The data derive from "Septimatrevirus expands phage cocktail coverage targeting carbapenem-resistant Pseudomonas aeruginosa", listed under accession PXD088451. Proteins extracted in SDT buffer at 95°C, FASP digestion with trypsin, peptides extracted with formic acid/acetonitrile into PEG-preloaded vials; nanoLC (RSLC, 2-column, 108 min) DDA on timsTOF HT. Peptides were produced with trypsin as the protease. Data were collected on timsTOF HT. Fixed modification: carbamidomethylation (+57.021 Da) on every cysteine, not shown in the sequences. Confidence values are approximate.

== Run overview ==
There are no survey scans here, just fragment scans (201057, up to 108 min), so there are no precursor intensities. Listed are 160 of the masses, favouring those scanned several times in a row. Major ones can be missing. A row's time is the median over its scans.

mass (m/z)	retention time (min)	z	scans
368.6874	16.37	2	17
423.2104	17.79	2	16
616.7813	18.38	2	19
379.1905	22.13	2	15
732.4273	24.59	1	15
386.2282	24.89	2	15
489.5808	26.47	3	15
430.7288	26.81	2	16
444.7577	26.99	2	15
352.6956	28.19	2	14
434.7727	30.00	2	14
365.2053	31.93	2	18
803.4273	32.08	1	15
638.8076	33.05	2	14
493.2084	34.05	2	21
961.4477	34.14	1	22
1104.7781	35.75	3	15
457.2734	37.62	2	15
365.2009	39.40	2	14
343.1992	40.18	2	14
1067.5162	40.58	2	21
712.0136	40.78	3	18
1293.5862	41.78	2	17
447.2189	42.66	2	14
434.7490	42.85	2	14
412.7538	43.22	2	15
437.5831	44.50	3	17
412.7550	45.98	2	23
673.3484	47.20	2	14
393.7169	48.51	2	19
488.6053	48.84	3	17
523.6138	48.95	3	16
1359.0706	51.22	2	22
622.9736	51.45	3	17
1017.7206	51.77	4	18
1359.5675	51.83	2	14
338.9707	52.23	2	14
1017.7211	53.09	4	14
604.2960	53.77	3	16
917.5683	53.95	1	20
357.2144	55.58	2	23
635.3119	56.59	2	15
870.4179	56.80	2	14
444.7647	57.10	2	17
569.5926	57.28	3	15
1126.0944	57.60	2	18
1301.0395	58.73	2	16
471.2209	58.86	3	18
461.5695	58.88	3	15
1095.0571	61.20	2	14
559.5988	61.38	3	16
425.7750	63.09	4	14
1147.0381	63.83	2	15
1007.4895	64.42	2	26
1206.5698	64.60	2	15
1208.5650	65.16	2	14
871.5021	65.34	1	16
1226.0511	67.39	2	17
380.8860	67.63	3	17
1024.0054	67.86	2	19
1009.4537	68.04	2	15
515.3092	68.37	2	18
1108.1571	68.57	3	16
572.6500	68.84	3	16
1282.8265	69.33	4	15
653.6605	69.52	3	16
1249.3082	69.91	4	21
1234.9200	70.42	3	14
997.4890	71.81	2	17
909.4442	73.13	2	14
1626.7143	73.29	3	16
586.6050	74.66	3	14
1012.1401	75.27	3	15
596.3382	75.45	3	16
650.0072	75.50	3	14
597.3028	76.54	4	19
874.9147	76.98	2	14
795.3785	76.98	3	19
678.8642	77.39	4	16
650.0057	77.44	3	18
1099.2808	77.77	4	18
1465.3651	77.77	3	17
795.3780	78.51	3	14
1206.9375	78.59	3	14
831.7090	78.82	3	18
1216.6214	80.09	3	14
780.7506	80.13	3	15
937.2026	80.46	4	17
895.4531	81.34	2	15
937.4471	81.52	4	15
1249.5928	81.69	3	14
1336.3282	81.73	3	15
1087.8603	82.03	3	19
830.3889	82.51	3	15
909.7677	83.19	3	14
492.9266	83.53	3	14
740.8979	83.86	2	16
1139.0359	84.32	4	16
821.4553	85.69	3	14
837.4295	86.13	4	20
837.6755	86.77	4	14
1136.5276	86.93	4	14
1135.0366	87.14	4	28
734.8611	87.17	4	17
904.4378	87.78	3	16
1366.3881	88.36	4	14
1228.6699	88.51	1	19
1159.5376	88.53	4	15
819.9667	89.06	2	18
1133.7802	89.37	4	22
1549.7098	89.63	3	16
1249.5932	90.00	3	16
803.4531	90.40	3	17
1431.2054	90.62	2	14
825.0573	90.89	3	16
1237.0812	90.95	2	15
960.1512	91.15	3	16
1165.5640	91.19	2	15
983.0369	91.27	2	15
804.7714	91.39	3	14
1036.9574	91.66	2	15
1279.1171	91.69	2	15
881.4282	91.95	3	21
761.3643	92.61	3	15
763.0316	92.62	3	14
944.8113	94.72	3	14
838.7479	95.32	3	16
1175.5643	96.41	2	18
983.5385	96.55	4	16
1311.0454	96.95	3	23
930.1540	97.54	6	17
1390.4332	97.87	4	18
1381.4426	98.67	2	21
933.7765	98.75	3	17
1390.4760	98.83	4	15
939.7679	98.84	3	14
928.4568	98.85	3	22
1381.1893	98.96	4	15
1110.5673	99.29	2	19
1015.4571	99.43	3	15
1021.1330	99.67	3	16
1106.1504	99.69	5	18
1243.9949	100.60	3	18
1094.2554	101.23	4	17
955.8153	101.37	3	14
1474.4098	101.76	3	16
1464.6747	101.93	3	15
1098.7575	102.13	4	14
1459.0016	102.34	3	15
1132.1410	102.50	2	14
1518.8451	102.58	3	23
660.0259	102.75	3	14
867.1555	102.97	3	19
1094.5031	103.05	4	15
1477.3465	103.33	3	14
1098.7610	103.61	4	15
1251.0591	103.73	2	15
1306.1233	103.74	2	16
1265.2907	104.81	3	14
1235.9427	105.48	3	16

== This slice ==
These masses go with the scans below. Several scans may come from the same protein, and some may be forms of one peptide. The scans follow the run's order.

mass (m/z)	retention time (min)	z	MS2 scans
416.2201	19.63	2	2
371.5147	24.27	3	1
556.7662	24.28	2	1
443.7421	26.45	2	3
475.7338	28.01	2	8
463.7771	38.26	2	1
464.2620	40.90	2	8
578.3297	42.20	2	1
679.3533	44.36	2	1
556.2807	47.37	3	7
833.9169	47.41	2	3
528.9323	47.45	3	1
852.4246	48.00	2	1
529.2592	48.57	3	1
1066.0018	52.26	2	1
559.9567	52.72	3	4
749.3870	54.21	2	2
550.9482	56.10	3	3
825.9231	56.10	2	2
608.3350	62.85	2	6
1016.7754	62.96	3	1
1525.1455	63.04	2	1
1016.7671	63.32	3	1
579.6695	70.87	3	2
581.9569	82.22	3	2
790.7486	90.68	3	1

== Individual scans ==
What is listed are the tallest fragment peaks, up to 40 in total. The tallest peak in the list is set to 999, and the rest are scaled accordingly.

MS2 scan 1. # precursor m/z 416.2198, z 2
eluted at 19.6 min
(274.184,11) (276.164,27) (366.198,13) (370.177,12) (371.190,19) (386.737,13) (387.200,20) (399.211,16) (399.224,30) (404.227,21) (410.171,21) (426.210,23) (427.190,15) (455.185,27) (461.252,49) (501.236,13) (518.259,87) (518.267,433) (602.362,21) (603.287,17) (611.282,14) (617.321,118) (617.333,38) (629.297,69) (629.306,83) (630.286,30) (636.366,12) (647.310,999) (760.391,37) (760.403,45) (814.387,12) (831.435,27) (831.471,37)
What it could be:
1) ALEGGQTR [near certain, 99%]
Ions assigned:
  276.164 y2
  404.227 y3
  461.252 y4
  518.267 y5
  647.310 y6
  760.391 y7
  371.190 b4
  387.200 y3-NH3
  501.236 y5-NH3
  629.297 y6-H2O
  630.286 y6-NH3
  831.435 prec

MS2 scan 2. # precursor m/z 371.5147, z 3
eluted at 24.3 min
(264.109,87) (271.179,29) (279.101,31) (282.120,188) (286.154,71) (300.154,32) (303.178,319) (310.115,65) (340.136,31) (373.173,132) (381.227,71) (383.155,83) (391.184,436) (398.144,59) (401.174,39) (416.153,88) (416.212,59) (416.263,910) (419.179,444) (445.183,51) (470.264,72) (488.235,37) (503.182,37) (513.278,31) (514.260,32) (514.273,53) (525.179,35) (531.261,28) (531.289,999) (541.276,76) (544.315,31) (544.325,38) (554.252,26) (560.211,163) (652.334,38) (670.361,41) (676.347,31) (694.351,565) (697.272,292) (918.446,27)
What it could be:
1) HGSHYDLAGR [near certain, 99%]
Ions assigned:
  303.178 y3
  416.263 y4
  531.289 y5
  694.351 y6
  416.212 y7^2
  918.446 y8
  488.235 y9^2
  282.120 b3
  419.179 b4
  697.272 b6
  286.154 y3-NH3
  513.278 y5-H2O
  514.260 y5-NH3
  676.347 y6-H2O
  264.109 b3-H2O
  401.174 b4-H2O
  340.136 b6-H2O^2
  391.184 a4
  279.101 internal-YD
  300.154 internal-DLA
  445.183 internal-GSHY

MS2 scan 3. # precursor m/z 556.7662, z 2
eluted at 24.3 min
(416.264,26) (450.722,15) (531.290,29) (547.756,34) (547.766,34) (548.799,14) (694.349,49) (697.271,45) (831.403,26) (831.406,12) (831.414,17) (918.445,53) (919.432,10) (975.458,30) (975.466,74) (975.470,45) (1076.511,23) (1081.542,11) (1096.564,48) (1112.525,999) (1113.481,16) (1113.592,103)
The same neutral mass as scan 2, in a different charge state and at about the same time. Shared peaks include scan 2's b6, y4, y5, y6 and y8.
What it could be:
1) HGSHYDLAGR [near certain, 99%]
Ions assigned:
  416.264 y4
  531.290 y5
  694.349 y6
  831.414 y7
  918.445 y8
  975.466 y9
  697.271 b6
  450.722 y8-H2O^2
  547.756 prec-H2O^2
  1112.525 prec

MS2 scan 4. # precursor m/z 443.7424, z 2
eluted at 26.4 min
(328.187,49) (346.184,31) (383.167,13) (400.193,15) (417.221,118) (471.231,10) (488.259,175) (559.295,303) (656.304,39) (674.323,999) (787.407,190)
What it could be:
1) VLDAAAGNR [near certain, 99%]
Ions assigned:
  346.184 y3
  417.221 y4
  488.259 y5
  559.295 y6
  674.323 y7
  787.407 y8
  328.187 b3
  400.193 y4-NH3
  471.231 y5-NH3

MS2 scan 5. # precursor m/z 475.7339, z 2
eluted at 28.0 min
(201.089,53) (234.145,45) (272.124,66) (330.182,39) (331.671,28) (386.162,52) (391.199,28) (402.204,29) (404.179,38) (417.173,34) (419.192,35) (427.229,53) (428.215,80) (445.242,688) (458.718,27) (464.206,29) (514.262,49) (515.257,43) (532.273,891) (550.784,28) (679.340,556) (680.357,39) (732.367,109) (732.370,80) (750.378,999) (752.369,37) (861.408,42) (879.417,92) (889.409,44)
What it could be:
1) AEAFSPNSK [near certain, 99%]
Ions assigned:
  234.145 y2
  445.242 y4
  532.273 y5
  679.340 y6
  750.378 y7
  879.417 y8
  201.089 b2
  272.124 b3
  419.192 b4
  330.182 y3-H2O
  427.229 y4-H2O
  428.215 y4-NH3
  514.262 y5-H2O
  732.367 y7-H2O
  861.408 y8-H2O
  391.199 a4

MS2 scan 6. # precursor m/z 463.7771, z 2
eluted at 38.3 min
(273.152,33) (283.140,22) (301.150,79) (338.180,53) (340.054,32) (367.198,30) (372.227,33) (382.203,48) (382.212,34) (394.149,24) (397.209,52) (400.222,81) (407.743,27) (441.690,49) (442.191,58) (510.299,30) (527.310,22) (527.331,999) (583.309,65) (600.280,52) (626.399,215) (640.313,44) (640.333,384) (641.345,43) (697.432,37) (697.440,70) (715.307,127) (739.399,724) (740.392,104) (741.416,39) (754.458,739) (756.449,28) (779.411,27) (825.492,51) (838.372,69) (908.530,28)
What it could be:
1) TAGAVPIAAR [near certain, 99%]
Ions assigned:
  527.331 y5
  626.399 y6
  697.432 y7
  754.458 y8
  825.492 y9
  301.150 b4
  400.222 b5
  510.299 y5-NH3
  283.140 b4-H2O
  382.212 b5-H2O
  372.227 a5

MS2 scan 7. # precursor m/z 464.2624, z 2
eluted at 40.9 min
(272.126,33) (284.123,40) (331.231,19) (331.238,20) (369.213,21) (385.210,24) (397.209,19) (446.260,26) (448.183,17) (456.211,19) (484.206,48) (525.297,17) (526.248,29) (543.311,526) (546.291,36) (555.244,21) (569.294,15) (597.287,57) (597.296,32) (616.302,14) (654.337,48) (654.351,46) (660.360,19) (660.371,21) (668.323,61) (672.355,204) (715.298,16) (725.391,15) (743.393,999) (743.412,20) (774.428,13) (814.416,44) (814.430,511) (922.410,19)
What it could be:
1) LAAEPDALK [near certain, 99%]
Ions assigned:
  331.231 y3
  446.260 y4
  543.311 y5
  672.355 y6
  743.393 y7
  814.430 y8
  385.210 b4
  597.287 b6
  668.323 b7
  525.297 y5-H2O
  654.351 y6-H2O
  725.391 y7-H2O
  569.294 a6
  272.126 internal-AAE
  284.123 internal-PDA
  397.209 internal-PDAL

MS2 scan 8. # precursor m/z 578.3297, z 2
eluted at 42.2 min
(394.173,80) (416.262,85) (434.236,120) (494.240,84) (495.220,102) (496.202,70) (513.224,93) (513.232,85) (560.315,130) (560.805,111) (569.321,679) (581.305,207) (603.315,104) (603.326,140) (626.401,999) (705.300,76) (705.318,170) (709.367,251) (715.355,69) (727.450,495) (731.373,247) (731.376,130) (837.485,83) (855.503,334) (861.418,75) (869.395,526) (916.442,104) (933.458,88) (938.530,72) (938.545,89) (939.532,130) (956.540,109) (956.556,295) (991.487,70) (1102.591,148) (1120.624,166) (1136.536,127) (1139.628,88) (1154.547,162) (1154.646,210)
What it could be:
1) QATQTPLLQR [near certain, 99%]
Ions assigned:
  416.262 y3
  626.401 y5
  727.450 y6
  855.503 y7
  956.556 y8
  938.545 y8-H2O
  939.532 y8-NH3
  513.232 b5-NH3
  569.321 prec-H2O^2

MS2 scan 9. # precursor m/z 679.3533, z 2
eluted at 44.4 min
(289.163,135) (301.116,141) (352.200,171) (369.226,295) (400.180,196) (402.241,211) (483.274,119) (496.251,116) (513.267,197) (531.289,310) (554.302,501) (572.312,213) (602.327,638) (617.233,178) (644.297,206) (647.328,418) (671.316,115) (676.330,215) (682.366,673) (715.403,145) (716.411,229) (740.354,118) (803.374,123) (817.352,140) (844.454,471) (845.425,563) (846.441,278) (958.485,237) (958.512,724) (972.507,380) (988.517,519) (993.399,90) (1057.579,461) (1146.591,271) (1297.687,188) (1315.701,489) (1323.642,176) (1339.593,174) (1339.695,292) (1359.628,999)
What it could be:
1) DGQVLYQANPPR [near certain, 99%]
Ions assigned:
  369.226 y3
  483.274 y4
  554.302 y5
  682.366 y6
  845.425 y7
  958.512 y8
  1057.579 y9
  301.116 b3
  400.180 b4
  513.267 b5
  676.330 b6
  352.200 y3-NH3

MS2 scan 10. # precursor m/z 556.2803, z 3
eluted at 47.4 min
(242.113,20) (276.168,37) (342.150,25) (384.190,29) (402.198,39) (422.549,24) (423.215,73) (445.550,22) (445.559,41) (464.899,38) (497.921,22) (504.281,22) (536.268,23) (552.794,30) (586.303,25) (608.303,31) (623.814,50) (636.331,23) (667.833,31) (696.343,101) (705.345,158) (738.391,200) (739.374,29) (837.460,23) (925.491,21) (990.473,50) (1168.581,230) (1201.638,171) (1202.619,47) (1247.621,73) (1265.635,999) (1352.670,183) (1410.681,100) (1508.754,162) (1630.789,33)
What it could be:
1) ASVGSPPM(+15.99)SVPHLDTR [near certain, 99%]
Ions assigned:
  276.168 y2
  504.281 y4
  738.391 y6
  837.460 y7
  536.268 y9^2
  1168.581 y10
  1265.635 y11
  1352.670 y12
  705.345 y13^2
  1508.754 y14
  402.198 b5
  696.343 b14^2
  1201.638 y11-CH4SO
  1247.621 y11-H2O
  667.833 y12-H2O^2
  384.190 b5-H2O
  242.113 internal-GSP
  342.150 internal-PPM(+15.99)

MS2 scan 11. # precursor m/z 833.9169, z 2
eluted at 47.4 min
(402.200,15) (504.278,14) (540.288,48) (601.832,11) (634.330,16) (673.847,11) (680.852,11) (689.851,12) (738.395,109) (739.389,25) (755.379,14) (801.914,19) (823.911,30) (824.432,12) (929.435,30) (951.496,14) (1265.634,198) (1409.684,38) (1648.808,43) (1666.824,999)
The same neutral mass as scan 10, at another charge and at about the same time. Recurring here: scan 10's b5, y4, y6 and y11.
What it could be:
1) ASVGSPPM(+15.99)SVPHLDTR [very likely, 90%]
Ions assigned:
  504.278 y4
  738.395 y6
  1265.634 y11
  1409.684 y13
  402.200 b5
  929.435 b10
  801.914 prec-CH4SO^2
  1666.824 prec

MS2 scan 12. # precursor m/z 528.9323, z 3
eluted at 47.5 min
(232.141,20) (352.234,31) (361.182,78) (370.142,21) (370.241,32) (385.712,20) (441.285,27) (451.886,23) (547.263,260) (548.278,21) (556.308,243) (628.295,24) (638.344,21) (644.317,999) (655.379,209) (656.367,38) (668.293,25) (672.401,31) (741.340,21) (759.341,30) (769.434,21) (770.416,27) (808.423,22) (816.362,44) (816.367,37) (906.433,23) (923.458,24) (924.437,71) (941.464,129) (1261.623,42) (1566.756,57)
What it could be:
1) KQLADVNGDPWEGR [near certain, 99%]
Ions assigned:
  232.141 y2
  361.182 y3
  547.263 y4
  644.317 y5
  759.341 y6
  816.362 y7
  370.241 b3
  441.285 b4
  556.308 b5
  655.379 b6
  941.464 b9
  741.340 y6-H2O
  352.234 b3-H2O
  638.344 b6-NH3
  808.423 b8-H2O
  923.458 b9-H2O
  924.437 b9-NH3

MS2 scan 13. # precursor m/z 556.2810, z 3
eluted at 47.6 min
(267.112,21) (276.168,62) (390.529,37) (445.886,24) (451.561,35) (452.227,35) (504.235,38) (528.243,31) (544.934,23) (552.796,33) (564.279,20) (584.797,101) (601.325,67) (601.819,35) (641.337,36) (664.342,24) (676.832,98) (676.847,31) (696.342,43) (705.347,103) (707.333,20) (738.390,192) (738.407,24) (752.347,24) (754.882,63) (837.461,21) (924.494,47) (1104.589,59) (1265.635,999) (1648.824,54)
Same precursor as scan 10 and at about the same time. The peaks in common include scan 10's b14^2, y2, y6, y7, y11 and y13^2.
What it could be:
1) ASVGSPPM(+15.99)SVPHLDTR [near certain, 99%]
Ions assigned:
  276.168 y2
  641.337 y5
  738.390 y6
  837.461 y7
  924.494 y8
  584.797 y10^2
  1265.635 y11
  676.832 y12^2
  705.347 y13^2
  754.882 y14^2
  696.342 b14^2
  1104.589 y10-CH4SO
  552.796 y10-CH4SO^2
  564.279 internal-PHLDT

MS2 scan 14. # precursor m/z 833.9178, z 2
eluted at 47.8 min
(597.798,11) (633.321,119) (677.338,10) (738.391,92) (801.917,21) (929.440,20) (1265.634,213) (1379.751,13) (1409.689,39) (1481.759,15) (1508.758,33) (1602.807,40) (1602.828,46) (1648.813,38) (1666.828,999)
Same precursor as scan 11 and at about the same time. The peaks in common include that scan's b10, y6, y11 and y13.
What it could be:
1) ASVGSPPM(+15.99)SVPHLDTR [very likely, 90%]
Ions assigned:
  738.391 y6
  1265.634 y11
  633.321 y11^2
  1409.689 y13
  1508.758 y14
  929.440 b10
  801.917 prec-CH4SO^2
  1666.828 prec

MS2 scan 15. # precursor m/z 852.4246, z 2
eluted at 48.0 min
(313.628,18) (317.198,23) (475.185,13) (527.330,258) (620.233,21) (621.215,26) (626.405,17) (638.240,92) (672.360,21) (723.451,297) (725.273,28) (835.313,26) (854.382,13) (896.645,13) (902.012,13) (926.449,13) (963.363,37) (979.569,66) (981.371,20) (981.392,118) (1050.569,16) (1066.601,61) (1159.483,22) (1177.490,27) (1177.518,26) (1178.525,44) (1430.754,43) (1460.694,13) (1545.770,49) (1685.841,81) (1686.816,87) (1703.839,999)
What it could be:
1) SADSNYSQQPVPLAAR [near certain, 99%]
Ions assigned:
  317.198 y3
  527.330 y5
  626.405 y6
  723.451 y7
  979.569 y9
  1066.601 y10
  672.360 y12^2
  1430.754 y13
  1545.770 y14
  475.185 b5
  638.240 b6
  725.273 b7
  981.392 b9
  1177.518 b11
  620.233 b6-H2O
  621.215 b6-NH3
  835.313 b8-H2O
  1703.839 prec

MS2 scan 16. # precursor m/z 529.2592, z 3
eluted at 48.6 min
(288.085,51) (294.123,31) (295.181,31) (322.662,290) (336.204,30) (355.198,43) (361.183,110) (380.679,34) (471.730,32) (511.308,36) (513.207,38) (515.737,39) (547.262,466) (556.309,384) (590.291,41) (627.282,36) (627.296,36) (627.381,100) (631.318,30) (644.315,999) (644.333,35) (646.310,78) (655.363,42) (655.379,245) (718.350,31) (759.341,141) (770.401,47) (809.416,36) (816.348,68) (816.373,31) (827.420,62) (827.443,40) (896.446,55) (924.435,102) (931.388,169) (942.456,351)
Relative to scan 12, this peptide measures about 0.98 Da heavier. The peaks in common include that scan's b5, b6, y3, y4, y5, y6 and y7. Shifted by that mass: scan 12's b9 to 942.456.
What it could be:
1) KQLADVN(+0.98)GDPWEGR [near certain, 99%]
Ions assigned:
  361.183 y3
  547.262 y4
  644.315 y5
  322.662 y5^2
  759.341 y6
  816.373 y7
  931.388 y8
  515.737 y9^2
  556.309 b5
  655.379 b6
  770.401 b7
  827.420 b8
  942.456 b9
  471.730 b9^2
  627.282 y5-NH3
  809.416 b8-H2O
  924.435 b9-H2O
  627.381 a6
  288.085 internal-N(+0.98)GD

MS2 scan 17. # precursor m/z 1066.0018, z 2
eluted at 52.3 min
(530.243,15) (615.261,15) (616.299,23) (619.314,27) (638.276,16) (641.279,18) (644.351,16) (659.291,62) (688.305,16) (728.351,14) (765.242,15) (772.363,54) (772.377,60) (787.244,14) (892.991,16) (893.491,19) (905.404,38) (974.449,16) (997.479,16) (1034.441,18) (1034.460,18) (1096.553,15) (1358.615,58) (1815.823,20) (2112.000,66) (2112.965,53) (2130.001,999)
What it could be:
1) ALESEELPQVEGNDAANTSR as its M+1 isotope [very likely, 90%]
Ions assigned:
  619.314 y6
  905.404 y9
  1034.441 y10
  1358.615 y13
  530.243 b5
  659.291 b6
  772.377 b7
  997.479 b9
  1096.553 b10
  641.279 b6-H2O
  2130.001 prec

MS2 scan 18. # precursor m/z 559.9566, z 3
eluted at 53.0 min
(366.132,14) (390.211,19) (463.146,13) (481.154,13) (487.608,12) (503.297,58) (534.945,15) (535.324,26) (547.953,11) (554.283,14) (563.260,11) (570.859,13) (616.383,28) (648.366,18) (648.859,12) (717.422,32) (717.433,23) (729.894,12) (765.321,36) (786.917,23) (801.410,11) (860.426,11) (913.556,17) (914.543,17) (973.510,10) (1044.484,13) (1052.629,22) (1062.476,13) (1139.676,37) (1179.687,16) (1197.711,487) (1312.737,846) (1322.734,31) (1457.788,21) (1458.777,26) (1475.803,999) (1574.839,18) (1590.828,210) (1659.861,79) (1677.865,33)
What it could be:
1) SDYDGARPVTLLQSR [near certain, 99%]
Ions assigned:
  390.211 y3
  503.297 y4
  616.383 y5
  717.422 y6
  913.556 y8
  535.324 y9^2
  1197.711 y11
  1312.737 y12
  1475.803 y13
  1590.828 y14
  366.132 b3
  481.154 b4
  765.321 b7
  1062.476 b10
  1052.629 y9-NH3
  1179.687 y11-H2O
  648.366 y12-NH3^2
  1457.788 y13-H2O
  1458.777 y13-NH3
  729.894 y13-NH3^2
  786.917 y14-H2O^2
  463.146 b4-H2O
  1044.484 b10-H2O
  554.283 prec-NH3^3
  1677.865 prec

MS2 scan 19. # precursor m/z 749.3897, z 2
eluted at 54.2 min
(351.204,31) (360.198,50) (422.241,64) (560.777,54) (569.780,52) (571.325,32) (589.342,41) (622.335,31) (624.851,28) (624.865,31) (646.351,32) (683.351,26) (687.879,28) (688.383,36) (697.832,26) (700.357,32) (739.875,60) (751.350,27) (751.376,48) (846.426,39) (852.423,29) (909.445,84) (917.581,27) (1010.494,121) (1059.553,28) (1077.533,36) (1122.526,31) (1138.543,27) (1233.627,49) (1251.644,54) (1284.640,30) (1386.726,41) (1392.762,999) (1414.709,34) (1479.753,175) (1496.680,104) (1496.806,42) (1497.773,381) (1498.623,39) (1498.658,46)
What it could be:
1) VFIQTGTEYVGQR [near certain, 99%]
Ions assigned:
  360.198 y3
  622.335 y5
  751.376 y6
  852.423 y7
  909.445 y8
  1010.494 y9
  1138.543 y10
  569.780 y10^2
  1251.644 y11
  589.342 b5
  646.351 b6
  560.777 y10-H2O^2
  1233.627 y11-H2O
  571.325 b5-H2O
  1497.773 prec

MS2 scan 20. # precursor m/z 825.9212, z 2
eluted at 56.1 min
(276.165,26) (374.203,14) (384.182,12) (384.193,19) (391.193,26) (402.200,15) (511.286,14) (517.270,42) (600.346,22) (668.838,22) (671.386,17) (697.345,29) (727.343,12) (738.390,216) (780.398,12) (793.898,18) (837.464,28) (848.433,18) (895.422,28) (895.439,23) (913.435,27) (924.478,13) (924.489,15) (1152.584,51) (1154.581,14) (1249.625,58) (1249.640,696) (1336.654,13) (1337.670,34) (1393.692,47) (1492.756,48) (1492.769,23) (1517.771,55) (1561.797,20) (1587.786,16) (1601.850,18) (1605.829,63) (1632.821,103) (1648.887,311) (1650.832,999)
Relative to scan 10, this peptide measures about 15.99 Da lighter. The peaks in common include scan 10's b5, y2, y6 and y7. Shifted by that mass, divided by the ion's charge: that scan's y10 to 1152.584, y11 to 1249.640, y12 to 1336.654, y13^2 to 697.345, y14 to 1492.756.
What it could be:
1) ASVGSPPMSVPHLDTR [near certain, 99%]
Ions assigned:
  276.165 y2
  391.193 y3
  738.390 y6
  837.464 y7
  924.489 y8
  1152.584 y10
  1249.640 y11
  1336.654 y12
  668.838 y12^2
  1393.692 y13
  697.345 y13^2
  1492.756 y14
  402.200 b5
  727.343 b8
  913.435 b10
  1561.797 y15-H2O
  384.193 b5-H2O
  895.439 b10-H2O
  374.203 a5
  1650.832 prec

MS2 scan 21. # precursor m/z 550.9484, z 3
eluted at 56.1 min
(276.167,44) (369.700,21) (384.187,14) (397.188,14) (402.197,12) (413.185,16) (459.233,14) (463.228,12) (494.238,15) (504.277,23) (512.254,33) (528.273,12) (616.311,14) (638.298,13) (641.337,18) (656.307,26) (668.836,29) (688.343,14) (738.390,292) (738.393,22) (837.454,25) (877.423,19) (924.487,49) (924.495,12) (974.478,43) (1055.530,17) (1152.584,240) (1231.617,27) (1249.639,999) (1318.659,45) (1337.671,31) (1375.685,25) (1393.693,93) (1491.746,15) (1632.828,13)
The same neutral mass as scan 20, at another charge and at about the same time. Shared peaks include that scan's y2, y6, y7, y8, y10, y11, y12^2 and y13.
What it could be:
1) ASVGSPPMSVPHLDTR [near certain, 99%]
Ions assigned:
  276.167 y2
  504.277 y4
  641.337 y5
  738.390 y6
  369.700 y6^2
  837.454 y7
  924.487 y8
  1055.530 y9
  528.273 y9^2
  1152.584 y10
  1249.639 y11
  668.836 y12^2
  1393.693 y13
  402.197 b5
  1375.685 b14
  688.343 b14^2
  1231.617 y11-H2O
  616.311 y11-H2O^2
  1318.659 y12-H2O
  384.187 b5-H2O
  413.185 internal-SPPM
  463.228 internal-PHLD
  512.254 internal-PPMSV

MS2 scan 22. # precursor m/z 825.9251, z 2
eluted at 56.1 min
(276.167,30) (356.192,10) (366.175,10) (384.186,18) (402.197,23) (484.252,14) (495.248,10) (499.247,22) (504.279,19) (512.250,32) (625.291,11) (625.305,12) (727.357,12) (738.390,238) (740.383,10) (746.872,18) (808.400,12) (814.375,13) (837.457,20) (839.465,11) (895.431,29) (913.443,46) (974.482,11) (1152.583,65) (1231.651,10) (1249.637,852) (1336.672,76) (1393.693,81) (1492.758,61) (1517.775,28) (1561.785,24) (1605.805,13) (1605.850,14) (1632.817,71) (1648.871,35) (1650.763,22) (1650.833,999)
Same precursor as scan 20 and at about the same time. Recurring here: that scan's y2, y6, y7, y10, y11, y12, y13 and y14.
What it could be:
1) ASVGSPPMSVPHLDTR [near certain, 99%]
Ions assigned:
  276.167 y2
  504.279 y4
  738.390 y6
  837.457 y7
  1152.583 y10
  1249.637 y11
  1336.672 y12
  1393.693 y13
  1492.758 y14
  746.872 y14^2
  402.197 b5
  499.247 b6
  814.375 b9
  913.443 b10
  1561.785 y15-H2O
  384.186 b5-H2O
  895.431 b10-H2O
  1650.833 prec
  366.175 internal-HLD

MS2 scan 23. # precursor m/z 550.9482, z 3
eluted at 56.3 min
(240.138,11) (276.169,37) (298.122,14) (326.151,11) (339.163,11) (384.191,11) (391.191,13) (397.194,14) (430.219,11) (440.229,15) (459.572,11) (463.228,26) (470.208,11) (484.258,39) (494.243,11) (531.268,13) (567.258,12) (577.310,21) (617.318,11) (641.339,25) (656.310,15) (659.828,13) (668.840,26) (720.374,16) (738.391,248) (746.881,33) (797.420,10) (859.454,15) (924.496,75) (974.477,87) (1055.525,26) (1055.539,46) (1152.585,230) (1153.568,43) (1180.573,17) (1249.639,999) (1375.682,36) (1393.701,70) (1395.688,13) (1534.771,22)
Same precursor as scan 21 and at about the same time. Shared peaks include that scan's y5, y6, y8, y9, y10, y11, y12^2 and y13.
What it could be:
1) ASVGSPPMSVPHLDTR [near certain, 99%]
Ions assigned:
  276.169 y2
  391.191 y3
  641.339 y5
  738.391 y6
  924.496 y8
  1055.525 y9
  1152.585 y10
  1249.639 y11
  668.840 y12^2
  1393.701 y13
  746.881 y14^2
  1375.682 b14
  720.374 y6-H2O
  659.828 y12-H2O^2
  240.138 b3-H2O
  384.191 b5-H2O
  463.228 internal-PHLD

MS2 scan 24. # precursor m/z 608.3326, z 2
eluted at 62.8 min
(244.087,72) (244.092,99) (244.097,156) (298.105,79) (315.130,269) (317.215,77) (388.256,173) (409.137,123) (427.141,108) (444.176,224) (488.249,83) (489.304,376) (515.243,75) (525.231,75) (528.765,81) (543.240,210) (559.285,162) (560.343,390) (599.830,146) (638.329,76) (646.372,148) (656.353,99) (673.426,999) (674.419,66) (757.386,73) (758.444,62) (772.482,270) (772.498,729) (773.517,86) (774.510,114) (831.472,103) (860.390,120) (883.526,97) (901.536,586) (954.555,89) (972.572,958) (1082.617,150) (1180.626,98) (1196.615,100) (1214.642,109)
What it could be:
1) DQAEVLATALGK [near certain, 99%]
Ions assigned:
  317.215 y3
  388.256 y4
  489.304 y5
  560.343 y6
  673.426 y7
  772.498 y8
  901.536 y9
  972.572 y10
  244.092 b2
  315.130 b3
  444.176 b4
  543.240 b5
  883.526 y9-H2O
  954.555 y10-H2O
  1082.617 y11-H2O
  298.105 b3-NH3
  427.141 b4-NH3
  525.231 b5-H2O
  515.243 a5
  599.830 prec-NH3^2

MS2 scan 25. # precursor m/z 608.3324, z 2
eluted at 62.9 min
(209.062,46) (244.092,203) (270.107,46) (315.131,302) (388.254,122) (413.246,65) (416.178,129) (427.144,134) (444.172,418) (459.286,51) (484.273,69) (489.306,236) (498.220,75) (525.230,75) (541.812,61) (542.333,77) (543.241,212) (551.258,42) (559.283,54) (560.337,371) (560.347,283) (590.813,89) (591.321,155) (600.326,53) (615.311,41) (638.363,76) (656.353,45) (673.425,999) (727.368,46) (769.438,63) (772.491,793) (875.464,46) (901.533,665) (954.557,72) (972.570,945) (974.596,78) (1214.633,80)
Same precursor as scan 24 and at about the same time. Recurring here: scan 24's b5, y4, y5, y6, y7, y8, y9 and y10.
What it could be:
1) DQAEVLATALGK [near certain, 99%]
Ions assigned:
  388.254 y4
  489.306 y5
  560.337 y6
  673.425 y7
  772.491 y8
  901.533 y9
  972.570 y10
  244.092 b2
  315.131 b3
  444.172 b4
  543.241 b5
  727.368 b7
  542.333 y6-H2O
  954.557 y10-H2O
  541.812 y11-H2O^2
  427.144 b4-NH3
  525.230 b5-H2O
  416.178 a4

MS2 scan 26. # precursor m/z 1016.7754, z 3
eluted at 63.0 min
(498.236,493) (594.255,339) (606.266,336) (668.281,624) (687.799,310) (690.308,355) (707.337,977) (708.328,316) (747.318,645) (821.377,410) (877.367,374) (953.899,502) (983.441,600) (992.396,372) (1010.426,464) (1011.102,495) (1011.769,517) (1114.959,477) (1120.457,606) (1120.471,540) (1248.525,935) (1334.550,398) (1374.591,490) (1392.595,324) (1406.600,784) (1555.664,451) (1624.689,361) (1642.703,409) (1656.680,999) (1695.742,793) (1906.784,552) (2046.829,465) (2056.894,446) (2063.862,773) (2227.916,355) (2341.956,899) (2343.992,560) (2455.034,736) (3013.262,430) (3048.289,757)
What it could be:
1) YSNTGAINYGTSYYSASQQDTDYYGMK [near certain, 99%]
Ions assigned:
  498.236 y4
  877.367 y7
  992.396 y8
  1120.457 y9
  1248.525 y10
  668.281 y11^2
  1406.600 y12
  747.318 y13^2
  1656.680 y14
  1906.784 y16
  953.899 y16^2
  2227.916 y19
  2341.956 y20
  2455.034 y21
  594.255 b6
  707.337 b7
  821.377 b8
  1392.595 b13
  1555.664 b14
  1642.703 b15
  2056.894 b19
  2046.829 y18-H2O
  690.308 b7-NH3
  1374.591 b13-H2O
  1624.689 b15-H2O
  1695.742 b16-H2O
  1011.102 prec-NH3^3
  3048.289 prec

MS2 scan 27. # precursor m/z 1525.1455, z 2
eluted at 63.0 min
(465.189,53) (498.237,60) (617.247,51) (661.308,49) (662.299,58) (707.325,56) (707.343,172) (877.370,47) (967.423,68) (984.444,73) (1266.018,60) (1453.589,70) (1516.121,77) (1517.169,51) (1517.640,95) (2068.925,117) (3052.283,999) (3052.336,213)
What it could be:
1) YSNTGAINYGTSYYSASQQDTDYYGMK as its M+1 isotope [long shot, 35%]
2) YSNTGAINYGTSYYSASQ(+0.98)QDTDYYGMK [long shot, 10%]
3) YSNTGAINYGTSYYSASQQ(+0.98)DTDYYGMK [long shot, 10%]
Ions assigned (best match):
  498.237 y4
  661.308 y5
  877.370 y7
  707.343 b7
  984.444 b9
  967.423 b9-NH3
  1516.121 prec-NH3^2

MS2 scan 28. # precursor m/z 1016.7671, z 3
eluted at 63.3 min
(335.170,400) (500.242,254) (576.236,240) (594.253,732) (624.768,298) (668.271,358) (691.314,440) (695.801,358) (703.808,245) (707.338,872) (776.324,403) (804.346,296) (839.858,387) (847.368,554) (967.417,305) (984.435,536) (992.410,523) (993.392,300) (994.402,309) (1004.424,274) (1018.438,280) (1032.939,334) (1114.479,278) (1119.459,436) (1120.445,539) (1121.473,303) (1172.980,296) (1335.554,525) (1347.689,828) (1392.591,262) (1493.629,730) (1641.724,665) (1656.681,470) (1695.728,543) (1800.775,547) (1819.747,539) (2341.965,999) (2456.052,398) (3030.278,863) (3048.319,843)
Same precursor as scan 26 and at about the same time. The peaks in common include scan 26's b6, b7, b13, y8, y9, y11^2, y14 and y20.
What it could be:
1) YSNTGAINYGTSYYSASQQDTDYYGMK [near certain, 99%]
Ions assigned:
  335.170 y3
  776.324 y6
  992.410 y8
  1120.445 y9
  624.768 y10^2
  1335.554 y11
  668.271 y11^2
  703.808 y12^2
  1493.629 y13
  1656.681 y14
  1819.747 y15
  1004.424 y17^2
  1032.939 y18^2
  1114.479 y19^2
  2341.965 y20
  594.253 b6
  707.338 b7
  984.435 b9
  1392.591 b13
  1800.775 b17
  576.236 b6-H2O
  804.346 b8-NH3
  967.417 b9-NH3
  1695.728 b16-H2O

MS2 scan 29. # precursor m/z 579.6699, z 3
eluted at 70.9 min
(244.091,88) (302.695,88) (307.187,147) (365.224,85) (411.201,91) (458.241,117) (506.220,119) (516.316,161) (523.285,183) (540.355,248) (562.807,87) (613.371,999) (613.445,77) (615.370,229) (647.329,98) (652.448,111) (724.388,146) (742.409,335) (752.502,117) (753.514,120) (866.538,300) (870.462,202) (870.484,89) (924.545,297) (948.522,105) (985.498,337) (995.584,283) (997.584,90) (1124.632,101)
What it could be:
1) KGLQLLVDGAEPEVIR [very likely, 90%]
Ions assigned:
  516.316 y4
  613.371 y5
  307.187 y5^2
  742.409 y6
  870.462 y8
  985.498 y9
  540.355 b5
  752.502 b7
  924.545 b9
  995.584 b10
  1124.632 b11
  724.388 y6-H2O
  244.091 internal-DGA

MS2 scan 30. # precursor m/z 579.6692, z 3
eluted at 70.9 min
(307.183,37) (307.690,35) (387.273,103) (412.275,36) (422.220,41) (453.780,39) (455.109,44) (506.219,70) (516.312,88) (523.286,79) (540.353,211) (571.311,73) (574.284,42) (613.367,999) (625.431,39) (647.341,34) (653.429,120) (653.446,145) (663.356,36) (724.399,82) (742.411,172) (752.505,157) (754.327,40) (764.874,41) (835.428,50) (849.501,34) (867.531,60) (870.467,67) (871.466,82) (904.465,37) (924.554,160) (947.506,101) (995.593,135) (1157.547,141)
Same precursor as scan 29 and at about the same time. Shared peaks include scan 29's b7, b9, b10, y4, y5, y5^2, y6 and y8.
What it could be:
1) KGLQLLVDGAEPEVIR [near certain, 99%]
Ions assigned:
  387.273 y3
  516.312 y4
  613.367 y5
  307.183 y5^2
  742.411 y6
  870.467 y8
  540.353 b5
  653.429 b6
  752.505 b7
  867.531 b8
  924.554 b9
  995.593 b10
  724.399 y6-H2O
  453.780 b9-H2O^2

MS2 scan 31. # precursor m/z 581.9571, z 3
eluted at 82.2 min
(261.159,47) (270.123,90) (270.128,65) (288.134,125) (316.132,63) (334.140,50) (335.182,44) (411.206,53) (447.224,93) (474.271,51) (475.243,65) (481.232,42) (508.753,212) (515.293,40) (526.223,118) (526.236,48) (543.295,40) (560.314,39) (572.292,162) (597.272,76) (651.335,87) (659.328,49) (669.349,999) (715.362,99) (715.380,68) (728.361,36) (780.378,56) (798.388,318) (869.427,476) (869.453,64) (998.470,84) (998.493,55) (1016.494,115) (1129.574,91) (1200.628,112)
What it could be:
1) EWIDALFAEPPHYR [near certain, 99%]
Ions assigned:
  475.243 y3
  572.292 y4
  669.349 y5
  335.182 y5^2
  798.388 y6
  869.427 y7
  1016.494 y8
  508.753 y8^2
  1129.574 y9
  1200.628 y10
  316.132 b2
  728.361 b6
  780.378 y6-H2O
  998.493 y8-H2O
  411.206 b3-H2O
  526.236 b4-H2O
  597.272 b5-H2O
  288.134 a2
  261.159 internal-LF
  447.224 internal-DALF

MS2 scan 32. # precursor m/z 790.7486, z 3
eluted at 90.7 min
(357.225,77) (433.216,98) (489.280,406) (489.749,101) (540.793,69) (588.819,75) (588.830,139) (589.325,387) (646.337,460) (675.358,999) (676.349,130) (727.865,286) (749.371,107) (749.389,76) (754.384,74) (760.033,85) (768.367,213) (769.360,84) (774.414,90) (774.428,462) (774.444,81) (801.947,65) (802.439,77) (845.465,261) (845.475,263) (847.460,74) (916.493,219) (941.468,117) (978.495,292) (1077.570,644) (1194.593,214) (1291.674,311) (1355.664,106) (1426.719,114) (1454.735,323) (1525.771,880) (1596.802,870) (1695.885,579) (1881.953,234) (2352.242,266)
What it could be:
1) GERPADAAPLVVDYAAVWNSIR [near certain, 99%]
Ions assigned:
  489.280 y4
  675.358 y5
  774.428 y6
  845.465 y7
  916.493 y8
  1194.593 y10
  801.947 y14^2
  768.367 b8
  433.216 b9^2
  978.495 b10
  489.749 b10^2
  1077.570 b11
  588.819 b12^2
  1291.674 b13
  646.337 b13^2
  1454.735 b14
  727.865 b14^2
  1525.771 b15
  1596.802 b16
  1695.885 b17
  1881.953 b18
  941.468 b18^2
  357.225 y3-H2O
  754.384 b15-H2O^2

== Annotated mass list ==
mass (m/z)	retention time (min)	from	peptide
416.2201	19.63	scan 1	ALEGGQTR
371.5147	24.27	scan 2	HGSHYDLAGR
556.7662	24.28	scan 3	HGSHYDLAGR
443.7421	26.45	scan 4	VLDAAAGNR
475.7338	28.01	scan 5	AEAFSPNSK
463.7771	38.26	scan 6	TAGAVPIAAR
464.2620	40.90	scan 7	LAAEPDALK
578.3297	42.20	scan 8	QATQTPLLQR
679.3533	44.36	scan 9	DGQVLYQANPPR
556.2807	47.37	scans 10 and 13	ASVGSPPM(+15.99)SVPHLDTR
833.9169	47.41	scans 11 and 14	ASVGSPPM(+15.99)SVPHLDTR
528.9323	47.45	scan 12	KQLADVNGDPWEGR
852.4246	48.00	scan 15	SADSNYSQQPVPLAAR
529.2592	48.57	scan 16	KQLADVN(+0.98)GDPWEGR
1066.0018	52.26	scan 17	ALESEELPQVEGNDAANTSR as its M+1 isotope
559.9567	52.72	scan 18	SDYDGARPVTLLQSR
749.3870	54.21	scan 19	VFIQTGTEYVGQR
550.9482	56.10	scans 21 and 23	ASVGSPPMSVPHLDTR
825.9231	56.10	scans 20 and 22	ASVGSPPMSVPHLDTR
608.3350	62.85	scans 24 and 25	DQAEVLATALGK
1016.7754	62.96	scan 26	YSNTGAINYGTSYYSASQQDTDYYGMK
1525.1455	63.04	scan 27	YSNTGAINYGTSYYSASQQDTDYYGMK as its M+1 isotope (only a guess)
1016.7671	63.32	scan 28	YSNTGAINYGTSYYSASQQDTDYYGMK
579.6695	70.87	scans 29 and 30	KGLQLLVDGAEPEVIR
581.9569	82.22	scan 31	EWIDALFAEPPHYR
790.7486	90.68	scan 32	GERPADAAPLVVDYAAVWNSIR